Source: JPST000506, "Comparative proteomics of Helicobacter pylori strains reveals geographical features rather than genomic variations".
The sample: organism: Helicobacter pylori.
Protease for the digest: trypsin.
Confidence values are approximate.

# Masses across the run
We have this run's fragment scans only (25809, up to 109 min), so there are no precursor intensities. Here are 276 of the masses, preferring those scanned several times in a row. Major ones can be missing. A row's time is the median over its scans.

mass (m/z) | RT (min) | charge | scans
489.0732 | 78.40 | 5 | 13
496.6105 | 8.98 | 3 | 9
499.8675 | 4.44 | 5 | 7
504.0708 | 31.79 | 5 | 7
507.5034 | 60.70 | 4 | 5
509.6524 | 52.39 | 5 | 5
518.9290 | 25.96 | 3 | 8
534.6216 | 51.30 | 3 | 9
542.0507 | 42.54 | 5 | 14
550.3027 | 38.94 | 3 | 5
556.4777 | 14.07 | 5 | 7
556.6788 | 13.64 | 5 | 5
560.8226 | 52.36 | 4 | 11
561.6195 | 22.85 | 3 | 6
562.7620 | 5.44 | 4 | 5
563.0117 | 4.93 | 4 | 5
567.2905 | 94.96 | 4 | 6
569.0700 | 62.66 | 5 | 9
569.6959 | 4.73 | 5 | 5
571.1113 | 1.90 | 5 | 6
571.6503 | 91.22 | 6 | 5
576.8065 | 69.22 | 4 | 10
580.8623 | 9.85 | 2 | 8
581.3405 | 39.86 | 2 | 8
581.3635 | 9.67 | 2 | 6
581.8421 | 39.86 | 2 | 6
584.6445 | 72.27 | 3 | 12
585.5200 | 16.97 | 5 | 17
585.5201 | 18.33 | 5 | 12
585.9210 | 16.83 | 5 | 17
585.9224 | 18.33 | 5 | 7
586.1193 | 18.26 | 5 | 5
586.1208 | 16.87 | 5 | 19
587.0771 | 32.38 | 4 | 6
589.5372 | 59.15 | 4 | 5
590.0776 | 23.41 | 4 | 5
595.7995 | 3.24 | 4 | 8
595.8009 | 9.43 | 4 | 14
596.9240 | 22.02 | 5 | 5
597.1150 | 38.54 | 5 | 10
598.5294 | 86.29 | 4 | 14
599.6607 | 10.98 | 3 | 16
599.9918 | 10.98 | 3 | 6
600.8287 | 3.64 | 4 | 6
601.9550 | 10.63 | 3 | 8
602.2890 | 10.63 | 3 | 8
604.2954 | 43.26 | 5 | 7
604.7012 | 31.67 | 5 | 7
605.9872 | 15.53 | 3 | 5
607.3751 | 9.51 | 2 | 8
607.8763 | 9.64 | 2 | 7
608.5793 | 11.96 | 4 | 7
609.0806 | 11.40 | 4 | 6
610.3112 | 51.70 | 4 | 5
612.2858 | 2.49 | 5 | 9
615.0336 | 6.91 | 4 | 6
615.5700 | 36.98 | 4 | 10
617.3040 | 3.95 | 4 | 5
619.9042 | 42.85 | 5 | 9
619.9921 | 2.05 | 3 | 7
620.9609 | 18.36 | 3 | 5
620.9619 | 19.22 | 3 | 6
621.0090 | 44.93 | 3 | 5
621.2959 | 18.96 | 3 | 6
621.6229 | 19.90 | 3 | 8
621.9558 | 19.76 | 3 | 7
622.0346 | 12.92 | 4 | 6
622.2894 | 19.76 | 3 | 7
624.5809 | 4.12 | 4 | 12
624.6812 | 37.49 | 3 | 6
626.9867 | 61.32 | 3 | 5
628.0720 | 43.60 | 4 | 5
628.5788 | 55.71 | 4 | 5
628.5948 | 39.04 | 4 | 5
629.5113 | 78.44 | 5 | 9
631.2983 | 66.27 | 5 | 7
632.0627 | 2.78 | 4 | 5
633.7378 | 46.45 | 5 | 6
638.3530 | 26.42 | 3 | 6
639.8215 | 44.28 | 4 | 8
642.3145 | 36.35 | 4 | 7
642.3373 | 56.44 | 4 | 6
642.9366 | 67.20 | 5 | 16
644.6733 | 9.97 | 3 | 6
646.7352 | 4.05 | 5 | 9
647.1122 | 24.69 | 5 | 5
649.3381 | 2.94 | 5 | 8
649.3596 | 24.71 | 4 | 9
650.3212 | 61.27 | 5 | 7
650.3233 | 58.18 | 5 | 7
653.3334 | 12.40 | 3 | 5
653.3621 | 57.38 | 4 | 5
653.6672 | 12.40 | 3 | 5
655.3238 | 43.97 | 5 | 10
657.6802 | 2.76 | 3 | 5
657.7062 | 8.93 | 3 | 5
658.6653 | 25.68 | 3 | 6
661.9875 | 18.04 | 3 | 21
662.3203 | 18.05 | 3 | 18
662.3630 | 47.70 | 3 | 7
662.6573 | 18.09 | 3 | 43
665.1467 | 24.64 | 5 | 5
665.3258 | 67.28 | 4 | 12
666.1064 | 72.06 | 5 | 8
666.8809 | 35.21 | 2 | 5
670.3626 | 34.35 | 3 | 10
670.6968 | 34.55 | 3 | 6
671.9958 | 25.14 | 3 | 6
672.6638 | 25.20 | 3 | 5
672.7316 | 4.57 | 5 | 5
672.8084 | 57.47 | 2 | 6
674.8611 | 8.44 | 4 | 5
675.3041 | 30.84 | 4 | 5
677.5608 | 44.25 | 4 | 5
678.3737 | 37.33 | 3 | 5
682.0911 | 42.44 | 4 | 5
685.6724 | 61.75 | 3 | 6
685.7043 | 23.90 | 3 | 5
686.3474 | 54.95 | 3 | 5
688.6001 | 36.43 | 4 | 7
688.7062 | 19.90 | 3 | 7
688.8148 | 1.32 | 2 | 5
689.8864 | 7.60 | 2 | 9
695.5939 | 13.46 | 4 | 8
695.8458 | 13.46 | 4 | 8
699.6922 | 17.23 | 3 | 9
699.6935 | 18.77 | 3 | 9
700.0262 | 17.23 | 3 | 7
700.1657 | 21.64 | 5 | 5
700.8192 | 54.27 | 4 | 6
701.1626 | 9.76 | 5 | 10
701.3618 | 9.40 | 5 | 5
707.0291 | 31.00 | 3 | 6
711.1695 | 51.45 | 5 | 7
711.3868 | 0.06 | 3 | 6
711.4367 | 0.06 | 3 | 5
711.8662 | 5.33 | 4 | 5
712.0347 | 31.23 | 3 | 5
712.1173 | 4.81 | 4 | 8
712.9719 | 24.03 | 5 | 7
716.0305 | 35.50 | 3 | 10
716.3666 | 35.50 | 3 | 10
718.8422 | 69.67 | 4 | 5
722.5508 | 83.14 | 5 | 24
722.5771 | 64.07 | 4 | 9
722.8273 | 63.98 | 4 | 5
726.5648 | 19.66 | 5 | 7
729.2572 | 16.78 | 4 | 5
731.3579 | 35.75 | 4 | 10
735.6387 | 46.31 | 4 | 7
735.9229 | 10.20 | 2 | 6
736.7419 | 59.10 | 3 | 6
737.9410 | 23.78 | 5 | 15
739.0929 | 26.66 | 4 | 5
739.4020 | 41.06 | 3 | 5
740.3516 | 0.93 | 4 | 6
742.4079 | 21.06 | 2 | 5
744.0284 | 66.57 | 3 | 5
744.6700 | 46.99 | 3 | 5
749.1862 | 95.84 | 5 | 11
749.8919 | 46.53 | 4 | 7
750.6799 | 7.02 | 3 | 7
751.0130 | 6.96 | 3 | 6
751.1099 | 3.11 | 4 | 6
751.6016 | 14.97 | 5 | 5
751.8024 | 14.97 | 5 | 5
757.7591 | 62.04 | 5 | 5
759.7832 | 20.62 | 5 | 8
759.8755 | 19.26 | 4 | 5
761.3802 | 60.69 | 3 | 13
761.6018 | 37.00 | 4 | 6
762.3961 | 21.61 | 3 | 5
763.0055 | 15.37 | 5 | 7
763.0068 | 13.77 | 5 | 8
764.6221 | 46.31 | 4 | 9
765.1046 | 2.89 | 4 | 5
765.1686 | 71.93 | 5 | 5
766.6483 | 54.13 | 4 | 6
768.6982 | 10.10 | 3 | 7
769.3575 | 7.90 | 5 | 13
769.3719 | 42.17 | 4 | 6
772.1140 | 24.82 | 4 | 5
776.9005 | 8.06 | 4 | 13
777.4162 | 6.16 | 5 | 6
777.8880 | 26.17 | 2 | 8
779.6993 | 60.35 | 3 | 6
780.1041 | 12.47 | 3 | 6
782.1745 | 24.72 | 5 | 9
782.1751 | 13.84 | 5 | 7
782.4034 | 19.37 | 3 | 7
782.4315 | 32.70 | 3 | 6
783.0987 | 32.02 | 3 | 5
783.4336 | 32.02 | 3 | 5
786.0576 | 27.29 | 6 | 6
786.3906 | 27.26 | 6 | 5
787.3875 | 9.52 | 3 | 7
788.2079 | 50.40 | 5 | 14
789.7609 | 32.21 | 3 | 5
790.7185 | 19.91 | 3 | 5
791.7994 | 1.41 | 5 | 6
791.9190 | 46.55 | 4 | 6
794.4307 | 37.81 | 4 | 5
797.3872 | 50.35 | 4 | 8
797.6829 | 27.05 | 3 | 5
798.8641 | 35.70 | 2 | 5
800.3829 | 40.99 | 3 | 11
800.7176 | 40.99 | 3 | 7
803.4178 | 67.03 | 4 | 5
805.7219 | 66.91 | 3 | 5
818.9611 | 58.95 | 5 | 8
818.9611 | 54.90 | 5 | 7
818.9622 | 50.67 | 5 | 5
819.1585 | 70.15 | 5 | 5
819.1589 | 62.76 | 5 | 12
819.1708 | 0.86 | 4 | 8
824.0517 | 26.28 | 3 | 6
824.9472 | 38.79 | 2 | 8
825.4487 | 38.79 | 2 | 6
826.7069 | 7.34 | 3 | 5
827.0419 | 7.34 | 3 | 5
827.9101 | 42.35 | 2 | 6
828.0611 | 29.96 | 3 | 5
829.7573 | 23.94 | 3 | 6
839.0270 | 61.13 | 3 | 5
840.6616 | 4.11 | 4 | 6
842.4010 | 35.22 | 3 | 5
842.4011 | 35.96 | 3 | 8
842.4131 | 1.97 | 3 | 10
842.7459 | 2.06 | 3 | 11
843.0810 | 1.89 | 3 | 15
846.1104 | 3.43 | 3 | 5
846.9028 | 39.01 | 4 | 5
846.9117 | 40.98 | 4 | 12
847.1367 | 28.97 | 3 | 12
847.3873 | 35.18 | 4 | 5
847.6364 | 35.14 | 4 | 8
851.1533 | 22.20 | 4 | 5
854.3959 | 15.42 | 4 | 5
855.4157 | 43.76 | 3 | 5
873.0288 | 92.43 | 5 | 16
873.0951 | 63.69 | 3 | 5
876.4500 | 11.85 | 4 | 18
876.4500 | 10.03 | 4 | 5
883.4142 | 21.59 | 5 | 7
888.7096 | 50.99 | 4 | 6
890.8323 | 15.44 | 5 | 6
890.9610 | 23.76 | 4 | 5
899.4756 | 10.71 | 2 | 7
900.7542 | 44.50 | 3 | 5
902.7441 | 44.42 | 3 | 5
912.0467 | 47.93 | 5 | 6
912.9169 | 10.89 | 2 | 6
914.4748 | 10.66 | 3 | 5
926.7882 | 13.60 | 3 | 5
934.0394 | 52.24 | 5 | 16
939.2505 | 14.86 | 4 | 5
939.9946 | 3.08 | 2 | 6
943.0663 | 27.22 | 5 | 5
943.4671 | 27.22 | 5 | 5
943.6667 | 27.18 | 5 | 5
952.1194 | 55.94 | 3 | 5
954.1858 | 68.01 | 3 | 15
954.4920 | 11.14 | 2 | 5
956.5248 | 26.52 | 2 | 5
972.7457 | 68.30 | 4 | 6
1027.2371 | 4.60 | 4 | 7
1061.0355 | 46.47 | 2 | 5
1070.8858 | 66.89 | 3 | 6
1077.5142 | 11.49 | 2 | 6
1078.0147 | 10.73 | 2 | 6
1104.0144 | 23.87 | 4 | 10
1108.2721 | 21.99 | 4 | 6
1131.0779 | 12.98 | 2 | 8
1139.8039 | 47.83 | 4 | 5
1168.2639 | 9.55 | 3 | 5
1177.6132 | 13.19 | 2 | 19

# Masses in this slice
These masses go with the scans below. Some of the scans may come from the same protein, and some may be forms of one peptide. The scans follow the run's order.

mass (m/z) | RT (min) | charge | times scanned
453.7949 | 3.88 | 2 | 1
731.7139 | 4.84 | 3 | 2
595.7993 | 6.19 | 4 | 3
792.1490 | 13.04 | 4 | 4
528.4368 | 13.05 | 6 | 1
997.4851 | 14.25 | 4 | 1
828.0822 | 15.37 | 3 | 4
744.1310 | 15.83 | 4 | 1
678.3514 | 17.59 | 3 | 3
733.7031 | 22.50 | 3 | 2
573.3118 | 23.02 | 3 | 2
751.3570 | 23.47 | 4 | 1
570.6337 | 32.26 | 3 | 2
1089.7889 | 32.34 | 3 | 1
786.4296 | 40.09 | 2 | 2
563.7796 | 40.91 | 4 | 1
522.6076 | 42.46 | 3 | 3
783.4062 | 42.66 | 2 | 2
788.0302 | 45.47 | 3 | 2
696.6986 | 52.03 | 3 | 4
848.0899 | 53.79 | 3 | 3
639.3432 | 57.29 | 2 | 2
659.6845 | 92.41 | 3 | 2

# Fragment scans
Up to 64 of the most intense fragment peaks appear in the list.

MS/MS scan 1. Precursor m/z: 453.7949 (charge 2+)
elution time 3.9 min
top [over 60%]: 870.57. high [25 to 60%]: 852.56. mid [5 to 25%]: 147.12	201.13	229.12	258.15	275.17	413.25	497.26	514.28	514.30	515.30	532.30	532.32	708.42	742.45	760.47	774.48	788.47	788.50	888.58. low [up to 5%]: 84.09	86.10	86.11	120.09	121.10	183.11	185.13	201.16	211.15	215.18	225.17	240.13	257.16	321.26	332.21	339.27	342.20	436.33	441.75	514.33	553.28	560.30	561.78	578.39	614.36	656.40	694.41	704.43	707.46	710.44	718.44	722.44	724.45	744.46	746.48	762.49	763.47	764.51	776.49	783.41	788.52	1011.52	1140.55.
Suggested sequence: unidentified

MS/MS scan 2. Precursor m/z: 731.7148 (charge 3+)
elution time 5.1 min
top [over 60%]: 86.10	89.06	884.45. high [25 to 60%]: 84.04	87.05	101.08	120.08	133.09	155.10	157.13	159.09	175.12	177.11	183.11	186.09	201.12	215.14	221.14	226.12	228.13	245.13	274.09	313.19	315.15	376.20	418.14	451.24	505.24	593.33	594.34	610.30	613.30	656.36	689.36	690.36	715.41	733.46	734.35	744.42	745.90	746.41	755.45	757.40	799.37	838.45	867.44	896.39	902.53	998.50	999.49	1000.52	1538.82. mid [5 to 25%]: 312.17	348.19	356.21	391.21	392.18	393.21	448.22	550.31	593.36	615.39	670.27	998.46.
Suggested sequence: no peptide assigned

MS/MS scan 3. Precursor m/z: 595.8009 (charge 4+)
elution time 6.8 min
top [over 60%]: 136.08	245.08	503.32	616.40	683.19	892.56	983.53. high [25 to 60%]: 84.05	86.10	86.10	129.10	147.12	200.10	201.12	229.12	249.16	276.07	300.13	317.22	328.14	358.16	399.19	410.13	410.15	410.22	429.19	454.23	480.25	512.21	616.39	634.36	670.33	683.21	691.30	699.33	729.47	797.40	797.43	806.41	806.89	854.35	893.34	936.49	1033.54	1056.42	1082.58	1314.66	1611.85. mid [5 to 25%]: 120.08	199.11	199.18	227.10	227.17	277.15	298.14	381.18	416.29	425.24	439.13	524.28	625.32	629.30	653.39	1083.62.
Suggested sequence: EDIIAQVPEATMVSVYMDLKK
Probability: 90%
From: RNA polymerase sigma factor RpoD (rpoD, P55993)
Ions assigned: 86.10 is L/I immonium, 136.08 is Y immonium, 298.14 is internal PEA, 358.16 is b3, 399.19 is internal PEAT, 503.32 is y4, 524.28 is b5-H2O, 629.30 is internal PEATMV, 634.36 is y5, 670.33 is b6, 797.40 is y14-H2O^2+, 797.43 is y6, 806.41 is y14^2+, 983.53 is y8, 1082.58 is y9, 1314.66 is y11

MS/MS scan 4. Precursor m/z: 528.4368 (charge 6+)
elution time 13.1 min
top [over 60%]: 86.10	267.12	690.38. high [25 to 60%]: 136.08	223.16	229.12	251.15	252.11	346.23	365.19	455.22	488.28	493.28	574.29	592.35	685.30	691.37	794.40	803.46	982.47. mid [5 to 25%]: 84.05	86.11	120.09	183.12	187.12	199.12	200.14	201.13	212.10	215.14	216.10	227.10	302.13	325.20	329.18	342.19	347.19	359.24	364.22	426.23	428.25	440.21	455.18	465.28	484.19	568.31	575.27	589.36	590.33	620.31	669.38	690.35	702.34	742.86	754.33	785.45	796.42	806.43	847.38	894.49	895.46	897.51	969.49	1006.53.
Suggested sequence: HLIEVSDVINDTTQPNLDMNLLTTEIAR
Probability: 90%
From: Penicillin-binding protein activator LpoB (lpoB, A0AB37UYN0)
Ions assigned: 223.16 is a2, 251.15 is b2, 302.13 is internal VSD, 346.23 is b3-H2O, 359.24 is y3, 440.21 is internal PNLD, 488.28 is y4, 493.28 is b4, 592.35 is b5, 685.30 is internal PNLDMN, 690.38 is y6, 785.45 is y7-H2O, 794.40 is b7, 803.46 is y7

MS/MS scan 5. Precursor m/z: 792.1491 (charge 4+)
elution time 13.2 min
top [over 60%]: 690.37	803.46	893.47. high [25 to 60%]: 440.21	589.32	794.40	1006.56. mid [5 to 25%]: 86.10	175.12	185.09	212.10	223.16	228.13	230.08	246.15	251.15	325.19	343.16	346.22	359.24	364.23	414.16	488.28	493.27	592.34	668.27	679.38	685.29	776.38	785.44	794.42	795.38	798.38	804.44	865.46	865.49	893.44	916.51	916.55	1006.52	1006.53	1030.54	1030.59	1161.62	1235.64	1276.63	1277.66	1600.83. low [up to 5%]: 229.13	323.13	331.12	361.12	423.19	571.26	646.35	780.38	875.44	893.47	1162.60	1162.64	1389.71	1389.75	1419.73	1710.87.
Same neutral mass as scan 4, at another charge and at about the same time. Shared peaks include that scan's b2, b4, b5, b7, y3, y4, y6 and y7.
Suggested sequence: HLIEVSDVINDTTQPNLDMNLLTTEIAR
Probability: 99%
From: Penicillin-binding protein activator LpoB (lpoB, A0AB37UYN0)
Ions assigned: 175.12 is y1, 212.10 is internal PN, 223.16 is a2, 228.13 is internal IN, 229.13 is y2-NH3, 230.08 is internal ND, 246.15 is y2, 251.15 is b2, 325.19 is internal PNL, 331.12 is internal NDT, 346.22 is b3-H2O, 359.24 is y3, 361.12 is internal DMN, 364.23 is b3, 440.21 is internal PNLD, 488.28 is y4, 493.27 is b4, 589.32 is y5, 592.34 is b5, 679.38 is b6, 690.37 is y6, 776.38 is b7-H2O, 785.44 is y7-H2O, 794.40 is b7, 803.46 is y7, 875.44 is b8-H2O, 893.47 is b8, 916.55 is y8, 1006.56 is b9, 1030.59 is y9, 1161.62 is y10, 1235.64 is b11, 1276.63 is y11, 1389.75 is y12, 1419.73 is b13-H2O, 1600.83 is y14, 1710.87 is y15-H2O

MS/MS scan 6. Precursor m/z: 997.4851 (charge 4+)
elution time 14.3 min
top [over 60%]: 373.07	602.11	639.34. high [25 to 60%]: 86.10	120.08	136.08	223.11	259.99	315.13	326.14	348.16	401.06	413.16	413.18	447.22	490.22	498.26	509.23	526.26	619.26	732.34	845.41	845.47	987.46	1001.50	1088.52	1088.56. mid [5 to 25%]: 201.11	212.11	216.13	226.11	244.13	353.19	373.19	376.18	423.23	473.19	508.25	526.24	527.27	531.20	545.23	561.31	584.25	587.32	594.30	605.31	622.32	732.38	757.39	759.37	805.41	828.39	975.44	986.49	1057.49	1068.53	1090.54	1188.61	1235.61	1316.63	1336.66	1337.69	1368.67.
Suggested sequence: SPNNIIPSYVITN(deam)GYRPVADLDSYTFSGVLLENNDK
Probability: 80%
Alternative assignments: other (prob. 20%)
From: Membrane protein insertase YidC (yidC, A0AAW8XHL2), if the peptide is right
Ions assigned: 120.08 is F immonium, 136.08 is Y immonium, 244.13 is y2-H2O, 326.14 is internal PNN, 376.18 is y3, 413.18 is b4, 423.23 is y7^2+, 447.22 is internal PSYV, 473.19 is y4-NH3, 490.22 is y4, 508.25 is b5-H2O, 509.23 is b5-NH3, 526.26 is b5, 619.26 is y5, 622.32 is b6-NH3, 639.34 is b6, 732.34 is y6, 805.41 is b8-H2O, 986.49 is b9, 1001.50 is y9, 1068.53 is b10-NH3, 1088.56 is y10, 1090.54 is y20-NH3^2+, 1235.61 is y11, 1336.66 is y12

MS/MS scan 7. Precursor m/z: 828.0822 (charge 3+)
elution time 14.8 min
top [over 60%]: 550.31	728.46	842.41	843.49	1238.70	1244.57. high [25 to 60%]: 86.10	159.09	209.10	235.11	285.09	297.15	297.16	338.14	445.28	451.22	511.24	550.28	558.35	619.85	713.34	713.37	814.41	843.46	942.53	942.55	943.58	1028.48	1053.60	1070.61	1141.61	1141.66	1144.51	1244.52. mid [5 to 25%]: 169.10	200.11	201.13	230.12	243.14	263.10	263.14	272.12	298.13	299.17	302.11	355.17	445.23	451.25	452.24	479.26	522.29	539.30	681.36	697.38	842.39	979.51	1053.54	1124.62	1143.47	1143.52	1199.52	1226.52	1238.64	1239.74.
Suggested sequence: AHELVYEWDTPAQVDGILNALK
Probability: 99%
From: a variant or close relative of Alanine--glyoxylate aminotransferase family protein (HGK51_03595, A0ABD7CCR2)
Ions assigned: 159.09 is W immonium, 209.10 is b2, 272.12 is internal VDG, 302.11 is internal WD, 338.14 is b3, 445.28 is y4, 451.22 is b4, 479.26 is internal HELV, 550.31 is b5, 558.35 is y5, 619.85 is y12^2+, 713.37 is b6, 728.46 is y7, 842.41 is b7, 843.49 is y8, 942.55 is y9, 1028.48 is b8, 1053.60 is y10-NH3, 1070.61 is y10, 1124.62 is y11-NH3, 1141.66 is y11, 1143.52 is b9, 1226.52 is b10-H2O, 1238.70 is y12, 1244.57 is b10

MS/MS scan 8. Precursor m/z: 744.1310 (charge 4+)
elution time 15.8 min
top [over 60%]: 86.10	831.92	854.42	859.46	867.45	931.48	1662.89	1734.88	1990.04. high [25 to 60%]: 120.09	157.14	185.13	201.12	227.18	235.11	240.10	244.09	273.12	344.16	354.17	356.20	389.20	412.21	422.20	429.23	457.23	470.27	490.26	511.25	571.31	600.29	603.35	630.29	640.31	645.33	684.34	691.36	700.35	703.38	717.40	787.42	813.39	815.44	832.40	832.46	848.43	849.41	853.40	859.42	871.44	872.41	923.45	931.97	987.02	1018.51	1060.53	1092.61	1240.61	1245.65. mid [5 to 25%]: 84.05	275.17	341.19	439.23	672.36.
Suggested sequence: ALGNTAATNGLQQAFNRVQGLMNLTNQK
Probability: 90%
From: Transporter (HK440_03405, A0AAE7AT12)
Ions assigned: 157.14 is a2, 185.13 is b2, 273.12 is internal GNT, 344.16 is internal TNQ, 356.20 is b4, 439.23 is b5-H2O, 490.26 is y4, 511.25 is b6-NH3, 603.35 is y5, 717.40 is y6, 848.43 is y7, 853.40 is b10-H2O, 854.42 is b10-NH3, 867.45 is y15^2+, 871.44 is b10, 931.48 is y16^2+, 987.02 is y17-NH3^2+, 1240.61 is b13, 1245.65 is y11, 1662.89 is y14, 1990.04 is y17

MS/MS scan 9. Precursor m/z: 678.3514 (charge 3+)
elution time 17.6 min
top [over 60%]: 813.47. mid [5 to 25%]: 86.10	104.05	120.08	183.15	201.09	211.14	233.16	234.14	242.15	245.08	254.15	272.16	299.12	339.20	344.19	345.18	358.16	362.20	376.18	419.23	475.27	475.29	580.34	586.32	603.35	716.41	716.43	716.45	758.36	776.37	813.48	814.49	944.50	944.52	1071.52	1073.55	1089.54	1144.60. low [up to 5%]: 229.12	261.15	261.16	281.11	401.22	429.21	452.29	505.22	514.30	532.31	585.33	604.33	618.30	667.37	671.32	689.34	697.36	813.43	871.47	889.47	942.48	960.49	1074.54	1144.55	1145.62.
Suggested sequence: GTIFLDEIAEMPLQLQSK
Probability: 50%
Alternative assignments: GTIFLDEIAEMPIQLQSK (prob. 50%)
These differ only by I and L, which have the same mass.
From: Sigma-54-dependent Fis family transcriptional regulator (HK440_04095, A0AAE7AQQ3)
Ions assigned (first sequence): 104.05 is M immonium, 120.08 is F immonium, 183.15 is internal PL-CO, 201.09 is internal AE, 211.14 is internal PL, 229.12 is internal LD, 234.14 is y2, 242.15 is internal LQ, 245.08 is internal DE, 254.15 is b3-H2O, 272.16 is b3, 339.20 is internal PLQ, 344.19 is y3-H2O, 345.18 is y3-NH3, 358.16 is internal LDE, 362.20 is y3, 401.22 is b4-H2O, 419.23 is b4, 452.29 is internal PLQL, 475.29 is y4, 514.30 is b5-H2O, 532.31 is b5, 580.34 is internal PLQLQ, 585.33 is y5-H2O, 586.32 is y5-NH3, 603.35 is y5, 667.37 is internal PLQLQS, 716.43 is y6, 758.36 is b7-H2O, 776.37 is b7, 813.48 is y7, 871.47 is b8-H2O, 889.47 is b8, 942.48 is b9-H2O, 944.52 is y8, 960.49 is b9, 1071.52 is b10-H2O, 1073.55 is y9, 1089.54 is b10, 1144.60 is y10

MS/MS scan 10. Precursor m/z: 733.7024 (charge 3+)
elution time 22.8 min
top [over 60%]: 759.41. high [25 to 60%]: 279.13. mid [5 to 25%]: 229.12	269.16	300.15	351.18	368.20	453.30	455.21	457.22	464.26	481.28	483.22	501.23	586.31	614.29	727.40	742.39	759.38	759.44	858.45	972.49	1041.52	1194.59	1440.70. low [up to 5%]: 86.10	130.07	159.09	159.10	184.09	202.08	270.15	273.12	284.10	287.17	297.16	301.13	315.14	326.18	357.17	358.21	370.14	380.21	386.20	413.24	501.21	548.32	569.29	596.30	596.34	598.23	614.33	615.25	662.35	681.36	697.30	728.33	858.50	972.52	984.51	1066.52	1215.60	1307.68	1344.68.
Suggested sequence: LSNDEIKDLLNNAEIPTSGR
Probability: 35%
Alternative assignments: AMGDFSKVEQALADLKNFSK (prob. 10%); other (prob. 55%)
Another sequence also explains some of the peaks.
From: DUF3519 domain-containing protein (AM496_07395, A0ABD4B439), if the peptide is right
Ions assigned (first sequence): 287.17 is a3, 297.16 is b3-H2O, 380.21 is y7^2+, 586.31 is y11^2+, 759.41 is y7, 984.51 is b18^2+

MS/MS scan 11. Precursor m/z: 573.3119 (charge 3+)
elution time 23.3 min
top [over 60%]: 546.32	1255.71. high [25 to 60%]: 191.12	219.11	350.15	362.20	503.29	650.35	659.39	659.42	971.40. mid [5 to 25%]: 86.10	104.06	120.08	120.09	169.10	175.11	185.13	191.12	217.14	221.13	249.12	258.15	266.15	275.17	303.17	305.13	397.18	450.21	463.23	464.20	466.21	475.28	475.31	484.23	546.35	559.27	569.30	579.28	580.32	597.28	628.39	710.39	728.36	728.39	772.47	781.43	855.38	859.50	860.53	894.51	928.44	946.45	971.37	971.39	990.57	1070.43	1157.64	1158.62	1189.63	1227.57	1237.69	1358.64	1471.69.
Suggested sequence: AFMLPPAMSLIALSQK
Probability: 99%
From: Alanine--glyoxylate aminotransferase family protein (HGK51_03595, A0ABD7CCR2)
Ions assigned: 120.08 is F immonium, 185.13 is internal IA, 191.12 is a2, 219.11 is b2, 258.15 is y2-NH3, 275.17 is y2, 350.15 is b3, 362.20 is y3, 463.23 is b4, 475.28 is y4, 546.32 is y5, 659.42 is y6, 728.39 is b7, 928.44 is b9-H2O, 946.45 is b9, 990.57 is y9, 1237.69 is y12-H2O, 1255.71 is y12

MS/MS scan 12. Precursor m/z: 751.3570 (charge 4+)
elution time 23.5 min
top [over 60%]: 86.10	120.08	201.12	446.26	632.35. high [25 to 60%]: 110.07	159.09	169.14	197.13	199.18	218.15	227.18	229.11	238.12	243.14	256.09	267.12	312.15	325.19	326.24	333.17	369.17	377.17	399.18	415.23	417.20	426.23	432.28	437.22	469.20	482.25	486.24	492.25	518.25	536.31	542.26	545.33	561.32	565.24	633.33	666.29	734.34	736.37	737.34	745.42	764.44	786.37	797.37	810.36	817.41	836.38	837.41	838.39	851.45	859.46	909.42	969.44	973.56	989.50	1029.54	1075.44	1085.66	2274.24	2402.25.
Suggested sequence: GGN(deam)AIWHVPC(cam)FAAFPSATENELSVLDAK
Probability: 50%
Alternative assignments: other (prob. 50%)
From: a variant or close relative of NADP-specific glutamate dehydrogenase (gdhA, P55990), if the peptide is right
Ions assigned: 110.07 is H immonium, 120.08 is F immonium, 159.09 is W immonium, 201.12 is y2-NH3, 218.15 is y2, 333.17 is y3, 369.17 is b7^2+, 446.26 is y4, 545.33 is y5, 632.35 is y6, 737.34 is b7, 745.42 is y7, 836.38 is b8, 837.41 is y16-H2O^2+

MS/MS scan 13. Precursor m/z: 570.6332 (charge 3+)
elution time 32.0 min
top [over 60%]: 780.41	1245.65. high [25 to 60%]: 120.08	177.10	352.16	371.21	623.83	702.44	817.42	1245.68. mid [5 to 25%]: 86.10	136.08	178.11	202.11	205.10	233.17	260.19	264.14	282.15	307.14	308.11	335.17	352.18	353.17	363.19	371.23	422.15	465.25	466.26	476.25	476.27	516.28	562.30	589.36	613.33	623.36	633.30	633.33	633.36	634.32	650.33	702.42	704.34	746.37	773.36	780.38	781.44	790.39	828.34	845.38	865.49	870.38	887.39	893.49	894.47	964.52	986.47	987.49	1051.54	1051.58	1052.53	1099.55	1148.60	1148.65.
Suggested sequence: GFFIPPSALFC(cam)NVLK
Probability: 99%
From: a variant or close relative of site-specific DNA-methyltransferase (adenine-specific) (BIZ48_03595, A0A1Q9J9G4)
Ions assigned: 177.10 is a2, 178.11 is a2 isotope, 205.10 is b2, 260.19 is y2, 352.16 is b3, 422.15 is internal FC(cam)N, 465.25 is b4, 466.26 is internal PPSAL, 516.28 is internal PSALF, 562.30 is b5, 613.33 is internal PPSALF, 633.33 is y5, 746.37 is b7, 780.41 is y6, 817.42 is b8, 893.49 is y7, 964.52 is y8, 1051.54 is y9, 1148.60 is y10, 1245.65 is y11

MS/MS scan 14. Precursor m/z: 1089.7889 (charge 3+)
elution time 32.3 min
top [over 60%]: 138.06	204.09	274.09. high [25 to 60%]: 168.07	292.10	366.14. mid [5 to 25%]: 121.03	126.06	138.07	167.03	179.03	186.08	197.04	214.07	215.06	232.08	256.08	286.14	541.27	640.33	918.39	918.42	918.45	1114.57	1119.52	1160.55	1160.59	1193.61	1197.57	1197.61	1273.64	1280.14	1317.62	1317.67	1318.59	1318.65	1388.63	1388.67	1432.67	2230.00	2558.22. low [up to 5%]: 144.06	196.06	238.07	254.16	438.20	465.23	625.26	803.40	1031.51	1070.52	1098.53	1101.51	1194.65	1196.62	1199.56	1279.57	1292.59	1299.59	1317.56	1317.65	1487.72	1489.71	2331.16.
Suggested sequence: unidentified

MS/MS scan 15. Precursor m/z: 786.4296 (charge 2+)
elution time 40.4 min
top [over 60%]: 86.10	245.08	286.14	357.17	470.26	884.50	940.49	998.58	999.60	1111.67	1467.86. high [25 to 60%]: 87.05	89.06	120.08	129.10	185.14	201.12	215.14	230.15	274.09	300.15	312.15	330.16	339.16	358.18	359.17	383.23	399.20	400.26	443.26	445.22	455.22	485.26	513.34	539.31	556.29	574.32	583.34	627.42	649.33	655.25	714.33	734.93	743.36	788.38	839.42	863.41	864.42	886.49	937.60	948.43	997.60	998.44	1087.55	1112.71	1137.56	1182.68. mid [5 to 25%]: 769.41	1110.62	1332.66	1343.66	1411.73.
Suggested sequence: unknown

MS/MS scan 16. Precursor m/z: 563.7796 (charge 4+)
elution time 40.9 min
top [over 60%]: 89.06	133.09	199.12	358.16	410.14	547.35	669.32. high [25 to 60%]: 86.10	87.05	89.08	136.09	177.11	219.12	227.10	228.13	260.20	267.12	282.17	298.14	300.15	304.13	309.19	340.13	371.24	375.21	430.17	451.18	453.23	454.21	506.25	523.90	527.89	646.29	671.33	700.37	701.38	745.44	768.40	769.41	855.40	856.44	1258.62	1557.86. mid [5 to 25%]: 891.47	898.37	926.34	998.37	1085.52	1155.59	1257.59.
Suggested sequence: EDIIAQVPEATMVSVYMDLK
Probability: 90%
From: RNA polymerase sigma factor RpoD (rpoD, P55993)
Ions assigned: 260.20 is y2, 358.16 is b3, 453.23 is b4-H2O, 669.32 is y5, 768.40 is y6, 769.41 is b7, 1085.52 is y9, 1257.59 is y11

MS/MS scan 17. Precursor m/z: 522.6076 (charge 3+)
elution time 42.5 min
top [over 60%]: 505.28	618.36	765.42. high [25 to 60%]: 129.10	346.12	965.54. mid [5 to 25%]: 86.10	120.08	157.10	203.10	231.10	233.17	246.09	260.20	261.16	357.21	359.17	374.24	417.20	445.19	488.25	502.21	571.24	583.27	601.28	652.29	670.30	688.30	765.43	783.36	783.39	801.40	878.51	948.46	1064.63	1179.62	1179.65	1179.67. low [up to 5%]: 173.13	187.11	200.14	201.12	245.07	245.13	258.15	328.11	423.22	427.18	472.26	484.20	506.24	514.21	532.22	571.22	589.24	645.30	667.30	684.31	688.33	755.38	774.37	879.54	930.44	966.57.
Suggested sequence: GVTEDVSLFIMNLK
Probability: 99%
From: DNA-directed RNA polymerase subunit alpha (rpoA, P56001)
Ions assigned: 120.08 is F immonium, 129.10 is a2, 157.10 is b2, 173.13 is internal VT-CO, 187.11 is internal VS, 201.12 is internal VT, 203.10 is internal TE-CO, 231.10 is internal TE, 233.17 is internal LF-CO, 245.07 is internal ED, 246.09 is internal MN, 258.15 is b3, 260.20 is y2, 261.16 is internal LF, 328.11 is internal TED-H2O, 346.12 is internal TED, 357.21 is y3-NH3, 359.17 is internal IMN, 374.24 is y3, 445.19 is internal VTED, 472.26 is internal IMNL, 484.20 is b5-H2O, 488.25 is y4-NH3, 502.21 is b5, 505.28 is y4, 583.27 is b6-H2O, 601.28 is b6, 618.36 is y5, 670.30 is b7-H2O, 688.30 is b7, 765.43 is y6, 783.39 is b8-H2O, 801.40 is b8, 878.51 is y7, 930.44 is b9-H2O, 948.46 is b9, 965.54 is y8, 1064.63 is y9, 1179.65 is y10

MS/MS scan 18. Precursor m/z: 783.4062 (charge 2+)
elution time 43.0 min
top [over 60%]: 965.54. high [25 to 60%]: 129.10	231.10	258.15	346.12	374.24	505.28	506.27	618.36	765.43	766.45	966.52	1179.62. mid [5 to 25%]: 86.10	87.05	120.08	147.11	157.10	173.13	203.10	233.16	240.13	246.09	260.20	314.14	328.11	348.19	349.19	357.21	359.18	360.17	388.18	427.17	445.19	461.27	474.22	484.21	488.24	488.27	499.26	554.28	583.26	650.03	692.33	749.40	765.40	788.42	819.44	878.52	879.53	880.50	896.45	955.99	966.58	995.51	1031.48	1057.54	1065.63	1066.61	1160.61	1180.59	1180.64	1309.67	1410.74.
The same neutral mass as scan 17, in a different charge state. The peaks in common include scan 17's y2, y3, y4, y5, y6, y7, y8 and y10.
Suggested sequence: GVTEDVSLFIMNLK
Probability: 99%
From: DNA-directed RNA polymerase subunit alpha (rpoA, P56001)
Ions assigned: 120.08 is F immonium, 129.10 is a2, 147.11 is y1, 157.10 is b2, 240.13 is b3-H2O, 258.15 is b3, 260.20 is y2, 328.11 is internal TED-H2O, 346.12 is internal TED, 357.21 is y3-NH3, 374.24 is y3, 461.27 is internal SLFI, 484.21 is b5-H2O, 505.28 is y4, 618.36 is y5, 765.43 is y6, 878.52 is y7, 965.54 is y8, 1179.62 is y10

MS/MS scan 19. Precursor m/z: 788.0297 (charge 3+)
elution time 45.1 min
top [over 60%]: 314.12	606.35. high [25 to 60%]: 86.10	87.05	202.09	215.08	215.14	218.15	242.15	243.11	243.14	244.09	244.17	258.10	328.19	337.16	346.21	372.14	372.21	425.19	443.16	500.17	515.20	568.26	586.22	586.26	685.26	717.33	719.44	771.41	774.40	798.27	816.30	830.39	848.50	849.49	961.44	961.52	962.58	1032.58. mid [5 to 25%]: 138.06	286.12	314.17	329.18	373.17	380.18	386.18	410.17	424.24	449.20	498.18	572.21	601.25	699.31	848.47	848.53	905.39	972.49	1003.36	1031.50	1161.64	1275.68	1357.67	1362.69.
Suggested sequence: C(pyrocam)VAEGANMPSSNEAIELFLQAK
Probability: 70%
Alternative assignments: other (prob. 30%)
From: a variant or close relative of NADP-specific glutamate dehydrogenase (gdhA, P55990), if the peptide is right
Ions assigned: 87.05 is N immonium, 218.15 is y2, 286.12 is a3, 314.12 is b3, 329.18 is y3-NH3, 346.21 is y3, 443.16 is b4, 606.35 is y5, 685.26 is b7, 719.44 is y6, 816.30 is b8, 848.50 is y7, 1161.64 is y10, 1275.68 is y11

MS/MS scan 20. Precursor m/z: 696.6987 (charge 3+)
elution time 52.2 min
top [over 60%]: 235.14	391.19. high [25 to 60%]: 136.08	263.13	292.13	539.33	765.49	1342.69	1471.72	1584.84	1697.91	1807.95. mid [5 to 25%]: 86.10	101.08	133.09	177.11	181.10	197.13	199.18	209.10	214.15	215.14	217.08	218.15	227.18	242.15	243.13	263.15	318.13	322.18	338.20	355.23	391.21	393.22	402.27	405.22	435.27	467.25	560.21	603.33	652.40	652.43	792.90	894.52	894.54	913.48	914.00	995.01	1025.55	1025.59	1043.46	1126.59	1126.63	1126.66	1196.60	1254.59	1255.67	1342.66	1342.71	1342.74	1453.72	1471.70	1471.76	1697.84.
Suggested sequence: VYQLLESETMELLHAIAK
Probability: 99%
From: a variant or close relative of CAG pathogenicity island protein 13 (cagS, P97227)
Ions assigned: 136.08 is Y immonium, 199.18 is internal LL-CO, 209.10 is internal HA, 215.14 is internal LE-CO, 217.08 is internal ES, 218.15 is y2, 227.18 is internal LL, 235.14 is a2, 243.13 is internal LE, 292.13 is internal YQ, 318.13 is internal SET, 322.18 is internal LHA, 355.23 is internal QLL, 391.19 is b3, 393.22 is internal HAIA, 402.27 is y4, 435.27 is internal LLHA, 539.33 is y5, 652.40 is y6, 765.49 is y7, 894.54 is y8, 913.48 is y16^2+, 995.01 is y17^2+, 1025.59 is y9, 1126.63 is y10, 1255.67 is y11, 1342.69 is y12, 1453.72 is y13-H2O, 1471.76 is y13, 1584.84 is y14, 1697.91 is y15, 1807.95 is y16-H2O

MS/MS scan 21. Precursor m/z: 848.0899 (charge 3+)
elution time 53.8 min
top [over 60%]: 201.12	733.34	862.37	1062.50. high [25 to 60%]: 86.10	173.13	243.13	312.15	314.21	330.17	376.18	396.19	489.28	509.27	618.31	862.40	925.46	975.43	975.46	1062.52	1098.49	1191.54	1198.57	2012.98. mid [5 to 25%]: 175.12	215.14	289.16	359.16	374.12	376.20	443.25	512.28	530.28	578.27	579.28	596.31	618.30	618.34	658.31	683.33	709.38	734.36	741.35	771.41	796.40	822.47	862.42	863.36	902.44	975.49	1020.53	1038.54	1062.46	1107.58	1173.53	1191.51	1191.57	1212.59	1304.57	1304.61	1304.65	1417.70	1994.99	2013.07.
Suggested sequence: SLLESPPSNISLLESLEDEISNR
Probability: 99%
From: a variant or close relative of Isoprenyl transferase (uppS, P55984)
Ions assigned: 173.13 is a2, 175.12 is y1, 201.12 is b2, 243.13 is internal LE, 289.16 is y2, 312.15 is internal LES-H2O, 314.21 is b3, 330.17 is internal LES, 359.16 is y3-NH3, 374.12 is internal EDE, 376.18 is y3, 396.19 is internal PPSN, 443.25 is b4, 489.28 is y4, 509.27 is internal PPSNI, 512.28 is b5-H2O, 530.28 is b5, 618.31 is y5, 733.34 is y6, 862.37 is y7, 925.46 is b9, 975.46 is y8, 1020.53 is b10-H2O, 1038.54 is b10, 1062.50 is y9, 1107.58 is b11-H2O, 1173.53 is y10-H2O, 1191.54 is y10, 1304.65 is y11, 1417.70 is y12, 1994.99 is y18-H2O, 2012.98 is y18

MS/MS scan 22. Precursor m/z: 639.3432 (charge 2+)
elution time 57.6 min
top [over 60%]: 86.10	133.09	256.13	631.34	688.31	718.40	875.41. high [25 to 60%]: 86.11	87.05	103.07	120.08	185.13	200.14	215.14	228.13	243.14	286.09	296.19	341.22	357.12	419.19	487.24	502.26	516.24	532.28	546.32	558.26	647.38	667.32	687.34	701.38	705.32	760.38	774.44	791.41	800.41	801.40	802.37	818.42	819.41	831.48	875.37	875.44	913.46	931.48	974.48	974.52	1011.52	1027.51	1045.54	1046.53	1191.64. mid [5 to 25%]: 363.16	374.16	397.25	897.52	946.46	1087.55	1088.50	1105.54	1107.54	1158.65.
Suggested sequence: IANGMAFLLNLT
Probability: 99%
From: Lipid-A-disaccharide synthase (lpxB, A0ABD7CDF0)
Ions assigned: 86.10 is L/I immonium, 120.08 is F immonium, 185.13 is b2, 215.14 is y2-H2O, 487.24 is b5, 558.26 is b6, 687.34 is b7-H2O, 688.31 is b7-NH3, 774.44 is y7-NH3, 800.41 is b8-H2O, 801.40 is b8-NH3, 818.42 is b8, 1045.54 is b10, 1158.65 is b11

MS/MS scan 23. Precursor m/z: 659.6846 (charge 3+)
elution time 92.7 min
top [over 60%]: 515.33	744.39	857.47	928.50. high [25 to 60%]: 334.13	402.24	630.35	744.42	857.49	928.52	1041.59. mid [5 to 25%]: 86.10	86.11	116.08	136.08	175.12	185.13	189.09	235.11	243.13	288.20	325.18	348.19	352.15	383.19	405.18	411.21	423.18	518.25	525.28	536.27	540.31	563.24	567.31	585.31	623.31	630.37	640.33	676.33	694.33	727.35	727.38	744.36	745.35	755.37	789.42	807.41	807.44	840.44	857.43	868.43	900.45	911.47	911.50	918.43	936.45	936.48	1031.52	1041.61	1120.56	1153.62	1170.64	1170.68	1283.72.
Suggested sequence: SAYALN(deam)ALELALNDLNLR at M+2
Probability: 75%
Alternative assignments: SAYALNALELALNDLNLR at M+3 (prob. 15%)
The extra dalton could be deamidation or an isotope peak.
From: Alanine--glyoxylate aminotransferase family protein (HGK51_03595, A0ABD7CCR2)
Ions assigned (first sequence): 86.10 is L/I immonium, 175.12 is y1, 288.20 is y2, 402.24 is y3, 515.33 is y4, 630.35 is y5, 727.38 is y6-NH3, 744.39 is y6, 840.44 is y7-NH3, 857.49 is y7, 911.50 is y8-NH3, 928.52 is y8, 1041.61 is y9, 1153.62 is y10-NH3, 1170.64 is y10, 1283.72 is y11

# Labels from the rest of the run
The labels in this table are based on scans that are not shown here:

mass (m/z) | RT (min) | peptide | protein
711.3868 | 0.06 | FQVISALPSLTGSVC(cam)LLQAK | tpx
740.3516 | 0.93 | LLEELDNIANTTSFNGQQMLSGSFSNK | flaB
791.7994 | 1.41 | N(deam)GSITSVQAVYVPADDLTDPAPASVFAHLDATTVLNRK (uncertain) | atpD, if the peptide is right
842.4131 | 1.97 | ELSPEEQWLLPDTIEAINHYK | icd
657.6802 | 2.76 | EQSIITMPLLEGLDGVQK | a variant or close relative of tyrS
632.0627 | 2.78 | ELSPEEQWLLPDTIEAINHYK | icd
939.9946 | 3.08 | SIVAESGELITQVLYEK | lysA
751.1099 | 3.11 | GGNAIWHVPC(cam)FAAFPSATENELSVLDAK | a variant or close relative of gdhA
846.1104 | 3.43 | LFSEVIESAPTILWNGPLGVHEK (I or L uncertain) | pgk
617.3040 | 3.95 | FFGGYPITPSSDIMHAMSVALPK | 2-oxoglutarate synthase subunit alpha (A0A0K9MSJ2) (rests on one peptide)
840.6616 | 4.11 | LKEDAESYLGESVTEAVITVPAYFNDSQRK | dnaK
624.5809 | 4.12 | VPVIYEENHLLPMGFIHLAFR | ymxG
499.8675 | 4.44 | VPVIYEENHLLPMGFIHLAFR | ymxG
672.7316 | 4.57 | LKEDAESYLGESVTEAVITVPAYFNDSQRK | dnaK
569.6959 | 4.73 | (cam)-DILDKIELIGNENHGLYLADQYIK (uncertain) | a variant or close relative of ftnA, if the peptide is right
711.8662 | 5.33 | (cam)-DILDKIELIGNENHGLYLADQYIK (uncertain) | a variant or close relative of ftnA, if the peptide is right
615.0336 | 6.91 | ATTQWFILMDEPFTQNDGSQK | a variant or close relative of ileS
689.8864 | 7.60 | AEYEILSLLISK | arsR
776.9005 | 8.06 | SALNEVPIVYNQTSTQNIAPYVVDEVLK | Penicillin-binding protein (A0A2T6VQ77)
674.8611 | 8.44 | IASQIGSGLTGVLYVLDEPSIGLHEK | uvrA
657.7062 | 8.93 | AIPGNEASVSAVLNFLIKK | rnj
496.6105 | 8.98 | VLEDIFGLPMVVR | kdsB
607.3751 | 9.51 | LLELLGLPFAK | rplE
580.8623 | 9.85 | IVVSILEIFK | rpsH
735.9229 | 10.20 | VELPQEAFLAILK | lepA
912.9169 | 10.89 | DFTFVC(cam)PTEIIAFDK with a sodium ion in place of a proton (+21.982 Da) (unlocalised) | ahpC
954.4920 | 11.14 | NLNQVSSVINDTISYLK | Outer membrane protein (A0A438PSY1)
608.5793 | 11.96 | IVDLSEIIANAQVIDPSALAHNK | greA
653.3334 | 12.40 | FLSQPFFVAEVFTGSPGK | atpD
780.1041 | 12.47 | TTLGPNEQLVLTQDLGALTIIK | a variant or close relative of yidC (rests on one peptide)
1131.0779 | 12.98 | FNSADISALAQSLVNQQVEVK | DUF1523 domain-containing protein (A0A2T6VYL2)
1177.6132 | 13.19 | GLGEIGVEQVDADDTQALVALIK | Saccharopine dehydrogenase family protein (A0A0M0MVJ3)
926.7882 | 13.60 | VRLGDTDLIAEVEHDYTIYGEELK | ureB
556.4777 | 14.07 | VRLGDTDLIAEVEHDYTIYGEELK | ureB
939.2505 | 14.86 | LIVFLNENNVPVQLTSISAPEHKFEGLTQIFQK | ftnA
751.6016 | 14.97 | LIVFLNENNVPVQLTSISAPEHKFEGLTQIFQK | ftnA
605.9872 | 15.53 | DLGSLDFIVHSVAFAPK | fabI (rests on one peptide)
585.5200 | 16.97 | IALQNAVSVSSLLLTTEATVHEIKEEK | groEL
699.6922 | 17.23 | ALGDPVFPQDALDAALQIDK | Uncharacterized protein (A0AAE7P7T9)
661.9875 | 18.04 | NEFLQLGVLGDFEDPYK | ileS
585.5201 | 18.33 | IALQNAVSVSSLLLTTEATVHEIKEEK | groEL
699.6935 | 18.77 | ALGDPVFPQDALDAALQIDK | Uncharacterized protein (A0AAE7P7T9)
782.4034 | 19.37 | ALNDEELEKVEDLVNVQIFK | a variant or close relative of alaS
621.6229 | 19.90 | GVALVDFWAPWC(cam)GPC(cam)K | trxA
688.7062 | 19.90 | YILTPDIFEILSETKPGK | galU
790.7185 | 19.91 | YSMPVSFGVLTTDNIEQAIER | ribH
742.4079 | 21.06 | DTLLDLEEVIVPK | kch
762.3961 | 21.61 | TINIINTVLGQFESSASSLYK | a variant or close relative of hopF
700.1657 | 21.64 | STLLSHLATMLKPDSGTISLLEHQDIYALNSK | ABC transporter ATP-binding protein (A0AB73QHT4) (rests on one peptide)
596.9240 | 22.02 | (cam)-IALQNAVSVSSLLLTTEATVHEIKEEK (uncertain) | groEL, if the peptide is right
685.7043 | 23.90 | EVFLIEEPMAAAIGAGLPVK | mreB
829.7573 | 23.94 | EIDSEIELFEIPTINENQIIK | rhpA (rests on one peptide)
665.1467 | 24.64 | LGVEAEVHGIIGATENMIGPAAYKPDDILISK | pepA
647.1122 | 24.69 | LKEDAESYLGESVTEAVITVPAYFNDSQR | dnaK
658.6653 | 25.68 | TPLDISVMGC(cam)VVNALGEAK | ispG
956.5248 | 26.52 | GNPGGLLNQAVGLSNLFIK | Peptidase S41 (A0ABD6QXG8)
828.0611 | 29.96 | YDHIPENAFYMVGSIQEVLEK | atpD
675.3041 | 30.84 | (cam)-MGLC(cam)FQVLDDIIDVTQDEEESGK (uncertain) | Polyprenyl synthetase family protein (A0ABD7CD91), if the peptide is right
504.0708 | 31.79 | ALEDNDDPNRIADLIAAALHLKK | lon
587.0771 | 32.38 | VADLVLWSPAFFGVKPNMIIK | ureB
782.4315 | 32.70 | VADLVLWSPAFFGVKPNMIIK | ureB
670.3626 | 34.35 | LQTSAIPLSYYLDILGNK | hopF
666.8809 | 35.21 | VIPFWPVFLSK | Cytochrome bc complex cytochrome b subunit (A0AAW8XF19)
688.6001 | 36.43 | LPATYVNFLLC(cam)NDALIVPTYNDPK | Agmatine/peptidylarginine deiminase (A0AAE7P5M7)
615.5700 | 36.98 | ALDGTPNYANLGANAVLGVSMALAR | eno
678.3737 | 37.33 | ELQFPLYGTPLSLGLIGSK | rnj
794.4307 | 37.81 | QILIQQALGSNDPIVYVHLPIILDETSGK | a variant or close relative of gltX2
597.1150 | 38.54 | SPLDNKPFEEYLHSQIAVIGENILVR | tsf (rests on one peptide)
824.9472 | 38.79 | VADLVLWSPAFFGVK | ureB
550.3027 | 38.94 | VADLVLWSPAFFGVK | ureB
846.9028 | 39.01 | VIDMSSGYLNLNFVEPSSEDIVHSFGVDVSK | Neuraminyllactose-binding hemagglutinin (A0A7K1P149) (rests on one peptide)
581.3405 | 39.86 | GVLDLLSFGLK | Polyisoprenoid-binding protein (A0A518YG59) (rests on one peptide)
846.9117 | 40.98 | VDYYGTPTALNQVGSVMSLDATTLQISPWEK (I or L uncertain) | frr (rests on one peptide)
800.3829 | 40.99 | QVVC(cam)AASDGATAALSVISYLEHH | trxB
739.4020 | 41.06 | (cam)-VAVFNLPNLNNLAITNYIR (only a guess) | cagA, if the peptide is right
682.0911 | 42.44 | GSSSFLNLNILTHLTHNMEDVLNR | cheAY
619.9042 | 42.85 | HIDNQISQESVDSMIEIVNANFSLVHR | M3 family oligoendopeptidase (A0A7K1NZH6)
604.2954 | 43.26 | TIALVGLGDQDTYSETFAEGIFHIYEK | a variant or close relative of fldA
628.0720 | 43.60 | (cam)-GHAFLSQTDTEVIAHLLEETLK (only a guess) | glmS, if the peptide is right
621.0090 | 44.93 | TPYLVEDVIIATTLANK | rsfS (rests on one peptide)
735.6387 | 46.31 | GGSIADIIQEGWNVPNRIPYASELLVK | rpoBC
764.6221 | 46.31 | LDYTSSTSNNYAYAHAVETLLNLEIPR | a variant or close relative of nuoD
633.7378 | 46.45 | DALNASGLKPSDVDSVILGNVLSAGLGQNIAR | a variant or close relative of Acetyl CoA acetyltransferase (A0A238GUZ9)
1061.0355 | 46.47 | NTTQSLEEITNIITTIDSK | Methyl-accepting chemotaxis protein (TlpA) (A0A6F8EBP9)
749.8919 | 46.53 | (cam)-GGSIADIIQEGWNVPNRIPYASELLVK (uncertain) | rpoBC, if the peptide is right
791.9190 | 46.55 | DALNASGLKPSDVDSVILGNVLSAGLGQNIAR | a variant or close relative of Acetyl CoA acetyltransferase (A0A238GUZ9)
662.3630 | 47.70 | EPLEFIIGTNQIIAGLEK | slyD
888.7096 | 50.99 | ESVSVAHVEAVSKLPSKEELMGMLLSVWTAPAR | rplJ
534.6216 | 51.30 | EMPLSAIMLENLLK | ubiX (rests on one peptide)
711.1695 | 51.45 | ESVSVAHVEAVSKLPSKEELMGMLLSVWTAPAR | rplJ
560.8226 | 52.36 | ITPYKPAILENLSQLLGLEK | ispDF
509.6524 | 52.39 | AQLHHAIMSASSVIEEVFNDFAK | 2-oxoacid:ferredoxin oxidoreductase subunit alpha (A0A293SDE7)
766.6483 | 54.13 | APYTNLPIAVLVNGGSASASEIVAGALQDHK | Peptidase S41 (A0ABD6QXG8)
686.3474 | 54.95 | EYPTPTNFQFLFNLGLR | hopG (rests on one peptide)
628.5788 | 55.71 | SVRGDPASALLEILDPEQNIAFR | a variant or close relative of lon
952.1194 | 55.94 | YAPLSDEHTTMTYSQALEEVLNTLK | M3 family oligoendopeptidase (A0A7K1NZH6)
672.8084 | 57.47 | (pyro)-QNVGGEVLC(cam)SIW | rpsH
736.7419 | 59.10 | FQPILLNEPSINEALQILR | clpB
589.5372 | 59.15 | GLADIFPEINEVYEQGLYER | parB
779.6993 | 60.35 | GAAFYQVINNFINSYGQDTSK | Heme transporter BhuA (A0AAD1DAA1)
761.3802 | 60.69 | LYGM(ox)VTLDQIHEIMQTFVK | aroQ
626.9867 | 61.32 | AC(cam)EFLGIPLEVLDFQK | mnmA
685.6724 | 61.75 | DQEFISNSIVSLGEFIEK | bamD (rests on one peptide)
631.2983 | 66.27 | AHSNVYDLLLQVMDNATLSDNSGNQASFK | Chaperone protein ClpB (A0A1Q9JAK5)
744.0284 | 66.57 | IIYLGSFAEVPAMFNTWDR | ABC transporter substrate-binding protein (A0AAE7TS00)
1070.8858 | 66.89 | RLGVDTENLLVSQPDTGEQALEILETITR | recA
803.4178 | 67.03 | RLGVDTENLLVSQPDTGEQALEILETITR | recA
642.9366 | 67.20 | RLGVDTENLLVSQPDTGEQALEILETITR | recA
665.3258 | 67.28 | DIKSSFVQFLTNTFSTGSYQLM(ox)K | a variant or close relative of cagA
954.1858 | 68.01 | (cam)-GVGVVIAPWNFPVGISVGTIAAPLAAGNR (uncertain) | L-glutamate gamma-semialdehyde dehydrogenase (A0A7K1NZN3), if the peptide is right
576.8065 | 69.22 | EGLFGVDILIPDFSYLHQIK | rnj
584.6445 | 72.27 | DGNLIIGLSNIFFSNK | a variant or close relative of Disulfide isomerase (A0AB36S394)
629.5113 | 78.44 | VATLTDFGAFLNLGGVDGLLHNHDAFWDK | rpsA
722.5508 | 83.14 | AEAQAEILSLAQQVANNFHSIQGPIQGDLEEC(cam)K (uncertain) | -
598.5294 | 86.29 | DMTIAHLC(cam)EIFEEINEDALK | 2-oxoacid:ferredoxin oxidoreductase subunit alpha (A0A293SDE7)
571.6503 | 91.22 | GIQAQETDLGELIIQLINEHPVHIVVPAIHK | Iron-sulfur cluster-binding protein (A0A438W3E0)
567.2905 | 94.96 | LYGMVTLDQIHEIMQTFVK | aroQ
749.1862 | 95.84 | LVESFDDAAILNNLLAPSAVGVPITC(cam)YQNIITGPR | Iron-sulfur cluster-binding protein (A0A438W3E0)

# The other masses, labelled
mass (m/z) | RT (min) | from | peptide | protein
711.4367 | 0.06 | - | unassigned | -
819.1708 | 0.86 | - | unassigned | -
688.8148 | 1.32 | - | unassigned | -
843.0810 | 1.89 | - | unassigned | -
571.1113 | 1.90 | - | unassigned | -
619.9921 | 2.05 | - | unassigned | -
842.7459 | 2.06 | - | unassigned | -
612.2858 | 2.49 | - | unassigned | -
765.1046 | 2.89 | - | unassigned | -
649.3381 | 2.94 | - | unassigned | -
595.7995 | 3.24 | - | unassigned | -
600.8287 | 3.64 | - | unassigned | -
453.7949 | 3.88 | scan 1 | unassigned | -
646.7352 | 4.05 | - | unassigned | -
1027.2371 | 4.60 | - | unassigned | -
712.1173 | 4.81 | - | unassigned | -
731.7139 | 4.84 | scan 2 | unassigned | -
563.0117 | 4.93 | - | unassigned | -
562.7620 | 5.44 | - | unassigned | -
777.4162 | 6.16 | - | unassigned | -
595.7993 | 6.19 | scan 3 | EDIIAQVPEATMVSVYMDLKK | rpoD
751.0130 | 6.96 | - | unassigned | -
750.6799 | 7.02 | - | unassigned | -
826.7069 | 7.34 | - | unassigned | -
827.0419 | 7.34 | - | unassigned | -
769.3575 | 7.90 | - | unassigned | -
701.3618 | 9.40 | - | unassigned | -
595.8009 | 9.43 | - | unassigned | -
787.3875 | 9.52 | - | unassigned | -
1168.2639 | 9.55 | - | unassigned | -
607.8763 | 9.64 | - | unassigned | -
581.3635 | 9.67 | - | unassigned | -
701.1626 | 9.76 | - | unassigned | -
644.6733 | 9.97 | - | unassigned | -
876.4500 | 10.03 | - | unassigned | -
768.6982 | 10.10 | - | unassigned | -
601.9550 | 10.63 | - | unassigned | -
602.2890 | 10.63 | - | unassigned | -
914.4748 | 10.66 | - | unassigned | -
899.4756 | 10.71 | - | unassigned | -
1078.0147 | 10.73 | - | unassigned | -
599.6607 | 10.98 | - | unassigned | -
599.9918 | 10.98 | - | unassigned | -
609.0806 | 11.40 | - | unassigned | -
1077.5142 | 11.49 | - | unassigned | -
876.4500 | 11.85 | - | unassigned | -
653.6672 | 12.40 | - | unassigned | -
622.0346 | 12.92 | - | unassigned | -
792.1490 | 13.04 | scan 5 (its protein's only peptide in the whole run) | HLIEVSDVINDTTQPNLDMNLLTTEIAR | lpoB (rests on one peptide)
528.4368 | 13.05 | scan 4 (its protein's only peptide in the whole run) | HLIEVSDVINDTTQPNLDMNLLTTEIAR | lpoB (rests on one peptide)
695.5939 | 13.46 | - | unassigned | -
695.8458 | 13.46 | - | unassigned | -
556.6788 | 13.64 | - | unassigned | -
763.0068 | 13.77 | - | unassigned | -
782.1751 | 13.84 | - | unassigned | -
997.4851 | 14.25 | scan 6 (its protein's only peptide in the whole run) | SPNNIIPSYVITN(deam)GYRPVADLDSYTFSGVLLENNDK (uncertain) | yidC, if the peptide is right (rests on one peptide)
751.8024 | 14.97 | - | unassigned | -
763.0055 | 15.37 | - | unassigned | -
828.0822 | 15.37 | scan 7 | AHELVYEWDTPAQVDGILNALK | a variant or close relative of Alanine--glyoxylate aminotransferase family protein (A0ABD7CCR2)
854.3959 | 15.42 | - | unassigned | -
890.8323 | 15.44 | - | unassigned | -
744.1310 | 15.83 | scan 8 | ALGNTAATNGLQQAFNRVQGLMNLTNQK | Transporter (A0AAE7AT12)
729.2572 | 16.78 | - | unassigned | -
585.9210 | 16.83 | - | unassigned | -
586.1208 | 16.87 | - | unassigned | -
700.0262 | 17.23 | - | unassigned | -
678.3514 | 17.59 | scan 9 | GTIFLDEIAEMPLQLQSK (I or L uncertain) | Sigma-54-dependent Fis family transcriptional regulator (A0AAE7AQQ3)
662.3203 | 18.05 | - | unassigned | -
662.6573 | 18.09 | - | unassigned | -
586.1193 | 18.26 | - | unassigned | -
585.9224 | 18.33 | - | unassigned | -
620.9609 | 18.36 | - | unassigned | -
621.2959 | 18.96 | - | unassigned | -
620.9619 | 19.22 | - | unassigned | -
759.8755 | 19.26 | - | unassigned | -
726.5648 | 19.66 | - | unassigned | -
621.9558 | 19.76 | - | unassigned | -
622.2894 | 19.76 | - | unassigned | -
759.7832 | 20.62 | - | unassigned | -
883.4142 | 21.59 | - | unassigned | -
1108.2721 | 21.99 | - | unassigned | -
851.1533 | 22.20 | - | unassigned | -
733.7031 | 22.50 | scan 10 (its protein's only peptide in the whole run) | LSNDEIKDLLNNAEIPTSGR (only a guess) | DUF3519 domain-containing protein (A0ABD4B439), if the peptide is right (rests on one peptide)
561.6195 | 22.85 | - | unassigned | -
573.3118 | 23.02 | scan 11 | AFMLPPAMSLIALSQK | Alanine--glyoxylate aminotransferase family protein (A0ABD7CCR2)
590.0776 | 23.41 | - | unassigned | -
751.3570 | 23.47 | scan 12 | GGN(deam)AIWHVPC(cam)FAAFPSATENELSVLDAK (uncertain) | a variant or close relative of gdhA, if the peptide is right
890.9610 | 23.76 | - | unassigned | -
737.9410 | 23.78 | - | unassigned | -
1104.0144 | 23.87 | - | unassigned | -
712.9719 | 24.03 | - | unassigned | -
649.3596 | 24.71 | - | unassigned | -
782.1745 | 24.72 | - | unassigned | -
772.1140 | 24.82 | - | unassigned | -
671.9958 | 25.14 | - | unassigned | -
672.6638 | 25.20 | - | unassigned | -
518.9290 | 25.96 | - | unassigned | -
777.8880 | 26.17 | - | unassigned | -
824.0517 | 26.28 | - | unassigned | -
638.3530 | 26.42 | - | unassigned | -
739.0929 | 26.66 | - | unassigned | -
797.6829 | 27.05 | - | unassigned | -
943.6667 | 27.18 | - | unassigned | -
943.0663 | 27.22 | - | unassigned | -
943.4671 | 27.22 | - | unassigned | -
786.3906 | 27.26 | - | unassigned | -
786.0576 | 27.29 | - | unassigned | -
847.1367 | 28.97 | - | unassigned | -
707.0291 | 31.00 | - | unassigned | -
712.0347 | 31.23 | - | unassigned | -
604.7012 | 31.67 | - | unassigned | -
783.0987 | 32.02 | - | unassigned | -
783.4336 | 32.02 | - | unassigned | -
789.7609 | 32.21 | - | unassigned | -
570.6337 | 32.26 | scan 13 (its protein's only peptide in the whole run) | GFFIPPSALFC(cam)NVLK | a variant or close relative of site-specific DNA-methyltransferase (adenine-specific) (A0A1Q9J9G4) (rests on one peptide)
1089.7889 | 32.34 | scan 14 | unassigned | -
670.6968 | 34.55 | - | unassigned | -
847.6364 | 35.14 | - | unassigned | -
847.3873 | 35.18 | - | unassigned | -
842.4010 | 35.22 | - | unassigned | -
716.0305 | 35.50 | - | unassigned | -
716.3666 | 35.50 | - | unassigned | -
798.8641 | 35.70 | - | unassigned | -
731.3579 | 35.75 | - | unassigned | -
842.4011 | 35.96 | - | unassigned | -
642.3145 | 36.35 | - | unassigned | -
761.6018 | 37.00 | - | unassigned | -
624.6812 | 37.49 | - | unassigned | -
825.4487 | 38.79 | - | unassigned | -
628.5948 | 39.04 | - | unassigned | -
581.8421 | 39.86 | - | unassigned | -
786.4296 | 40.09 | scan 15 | unassigned | -
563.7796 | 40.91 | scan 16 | EDIIAQVPEATMVSVYMDLK | rpoD
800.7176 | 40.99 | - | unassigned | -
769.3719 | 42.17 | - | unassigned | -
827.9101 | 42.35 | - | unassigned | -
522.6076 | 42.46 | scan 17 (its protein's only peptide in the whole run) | GVTEDVSLFIMNLK | rpoA (rests on one peptide)
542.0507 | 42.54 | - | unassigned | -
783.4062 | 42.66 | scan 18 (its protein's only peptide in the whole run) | GVTEDVSLFIMNLK | rpoA (rests on one peptide)
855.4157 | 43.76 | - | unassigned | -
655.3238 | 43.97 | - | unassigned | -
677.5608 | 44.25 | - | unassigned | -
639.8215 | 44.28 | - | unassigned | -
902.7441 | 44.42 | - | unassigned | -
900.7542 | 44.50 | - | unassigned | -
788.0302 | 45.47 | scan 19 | C(pyrocam)VAEGANMPSSNEAIELFLQAK (uncertain) | a variant or close relative of gdhA, if the peptide is right
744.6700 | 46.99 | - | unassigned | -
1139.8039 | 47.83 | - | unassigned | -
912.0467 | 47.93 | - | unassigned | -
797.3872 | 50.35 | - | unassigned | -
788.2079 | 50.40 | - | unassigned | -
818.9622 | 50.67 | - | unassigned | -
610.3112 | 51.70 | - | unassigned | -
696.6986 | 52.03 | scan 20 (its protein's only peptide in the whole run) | VYQLLESETMELLHAIAK | a variant or close relative of cagS (rests on one peptide)
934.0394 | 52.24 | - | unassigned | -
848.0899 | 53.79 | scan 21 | SLLESPPSNISLLESLEDEISNR | a variant or close relative of uppS
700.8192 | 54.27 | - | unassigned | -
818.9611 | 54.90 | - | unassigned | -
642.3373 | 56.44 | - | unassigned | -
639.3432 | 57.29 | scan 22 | IANGMAFLLNLT | lpxB
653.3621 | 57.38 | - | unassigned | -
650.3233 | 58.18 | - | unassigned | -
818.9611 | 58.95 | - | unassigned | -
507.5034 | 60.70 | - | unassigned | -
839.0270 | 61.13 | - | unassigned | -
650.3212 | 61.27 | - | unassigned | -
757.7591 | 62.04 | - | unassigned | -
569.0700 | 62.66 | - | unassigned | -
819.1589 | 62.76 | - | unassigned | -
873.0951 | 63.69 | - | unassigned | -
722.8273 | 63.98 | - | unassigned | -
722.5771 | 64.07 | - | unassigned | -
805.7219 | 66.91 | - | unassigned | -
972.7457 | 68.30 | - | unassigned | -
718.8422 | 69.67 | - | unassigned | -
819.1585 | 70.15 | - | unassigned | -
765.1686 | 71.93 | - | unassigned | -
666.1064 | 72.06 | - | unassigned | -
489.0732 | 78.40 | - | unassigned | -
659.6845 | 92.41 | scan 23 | SAYALN(deam)ALELALNDLNLR at M+2 (uncertain) | Alanine--glyoxylate aminotransferase family protein (A0ABD7CCR2)
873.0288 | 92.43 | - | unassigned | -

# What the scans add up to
- Scans 3 and 16: 2 peptides of RNA polymerase sigma factor RpoD (rpoD, P55993). These scans cover residues 376-396 of its 671 residues.
- Scans 7, 11 and 23: 3 peptides of Alanine--glyoxylate aminotransferase family protein (HGK51_03595, A0ABD7CCR2) or of its close relatives.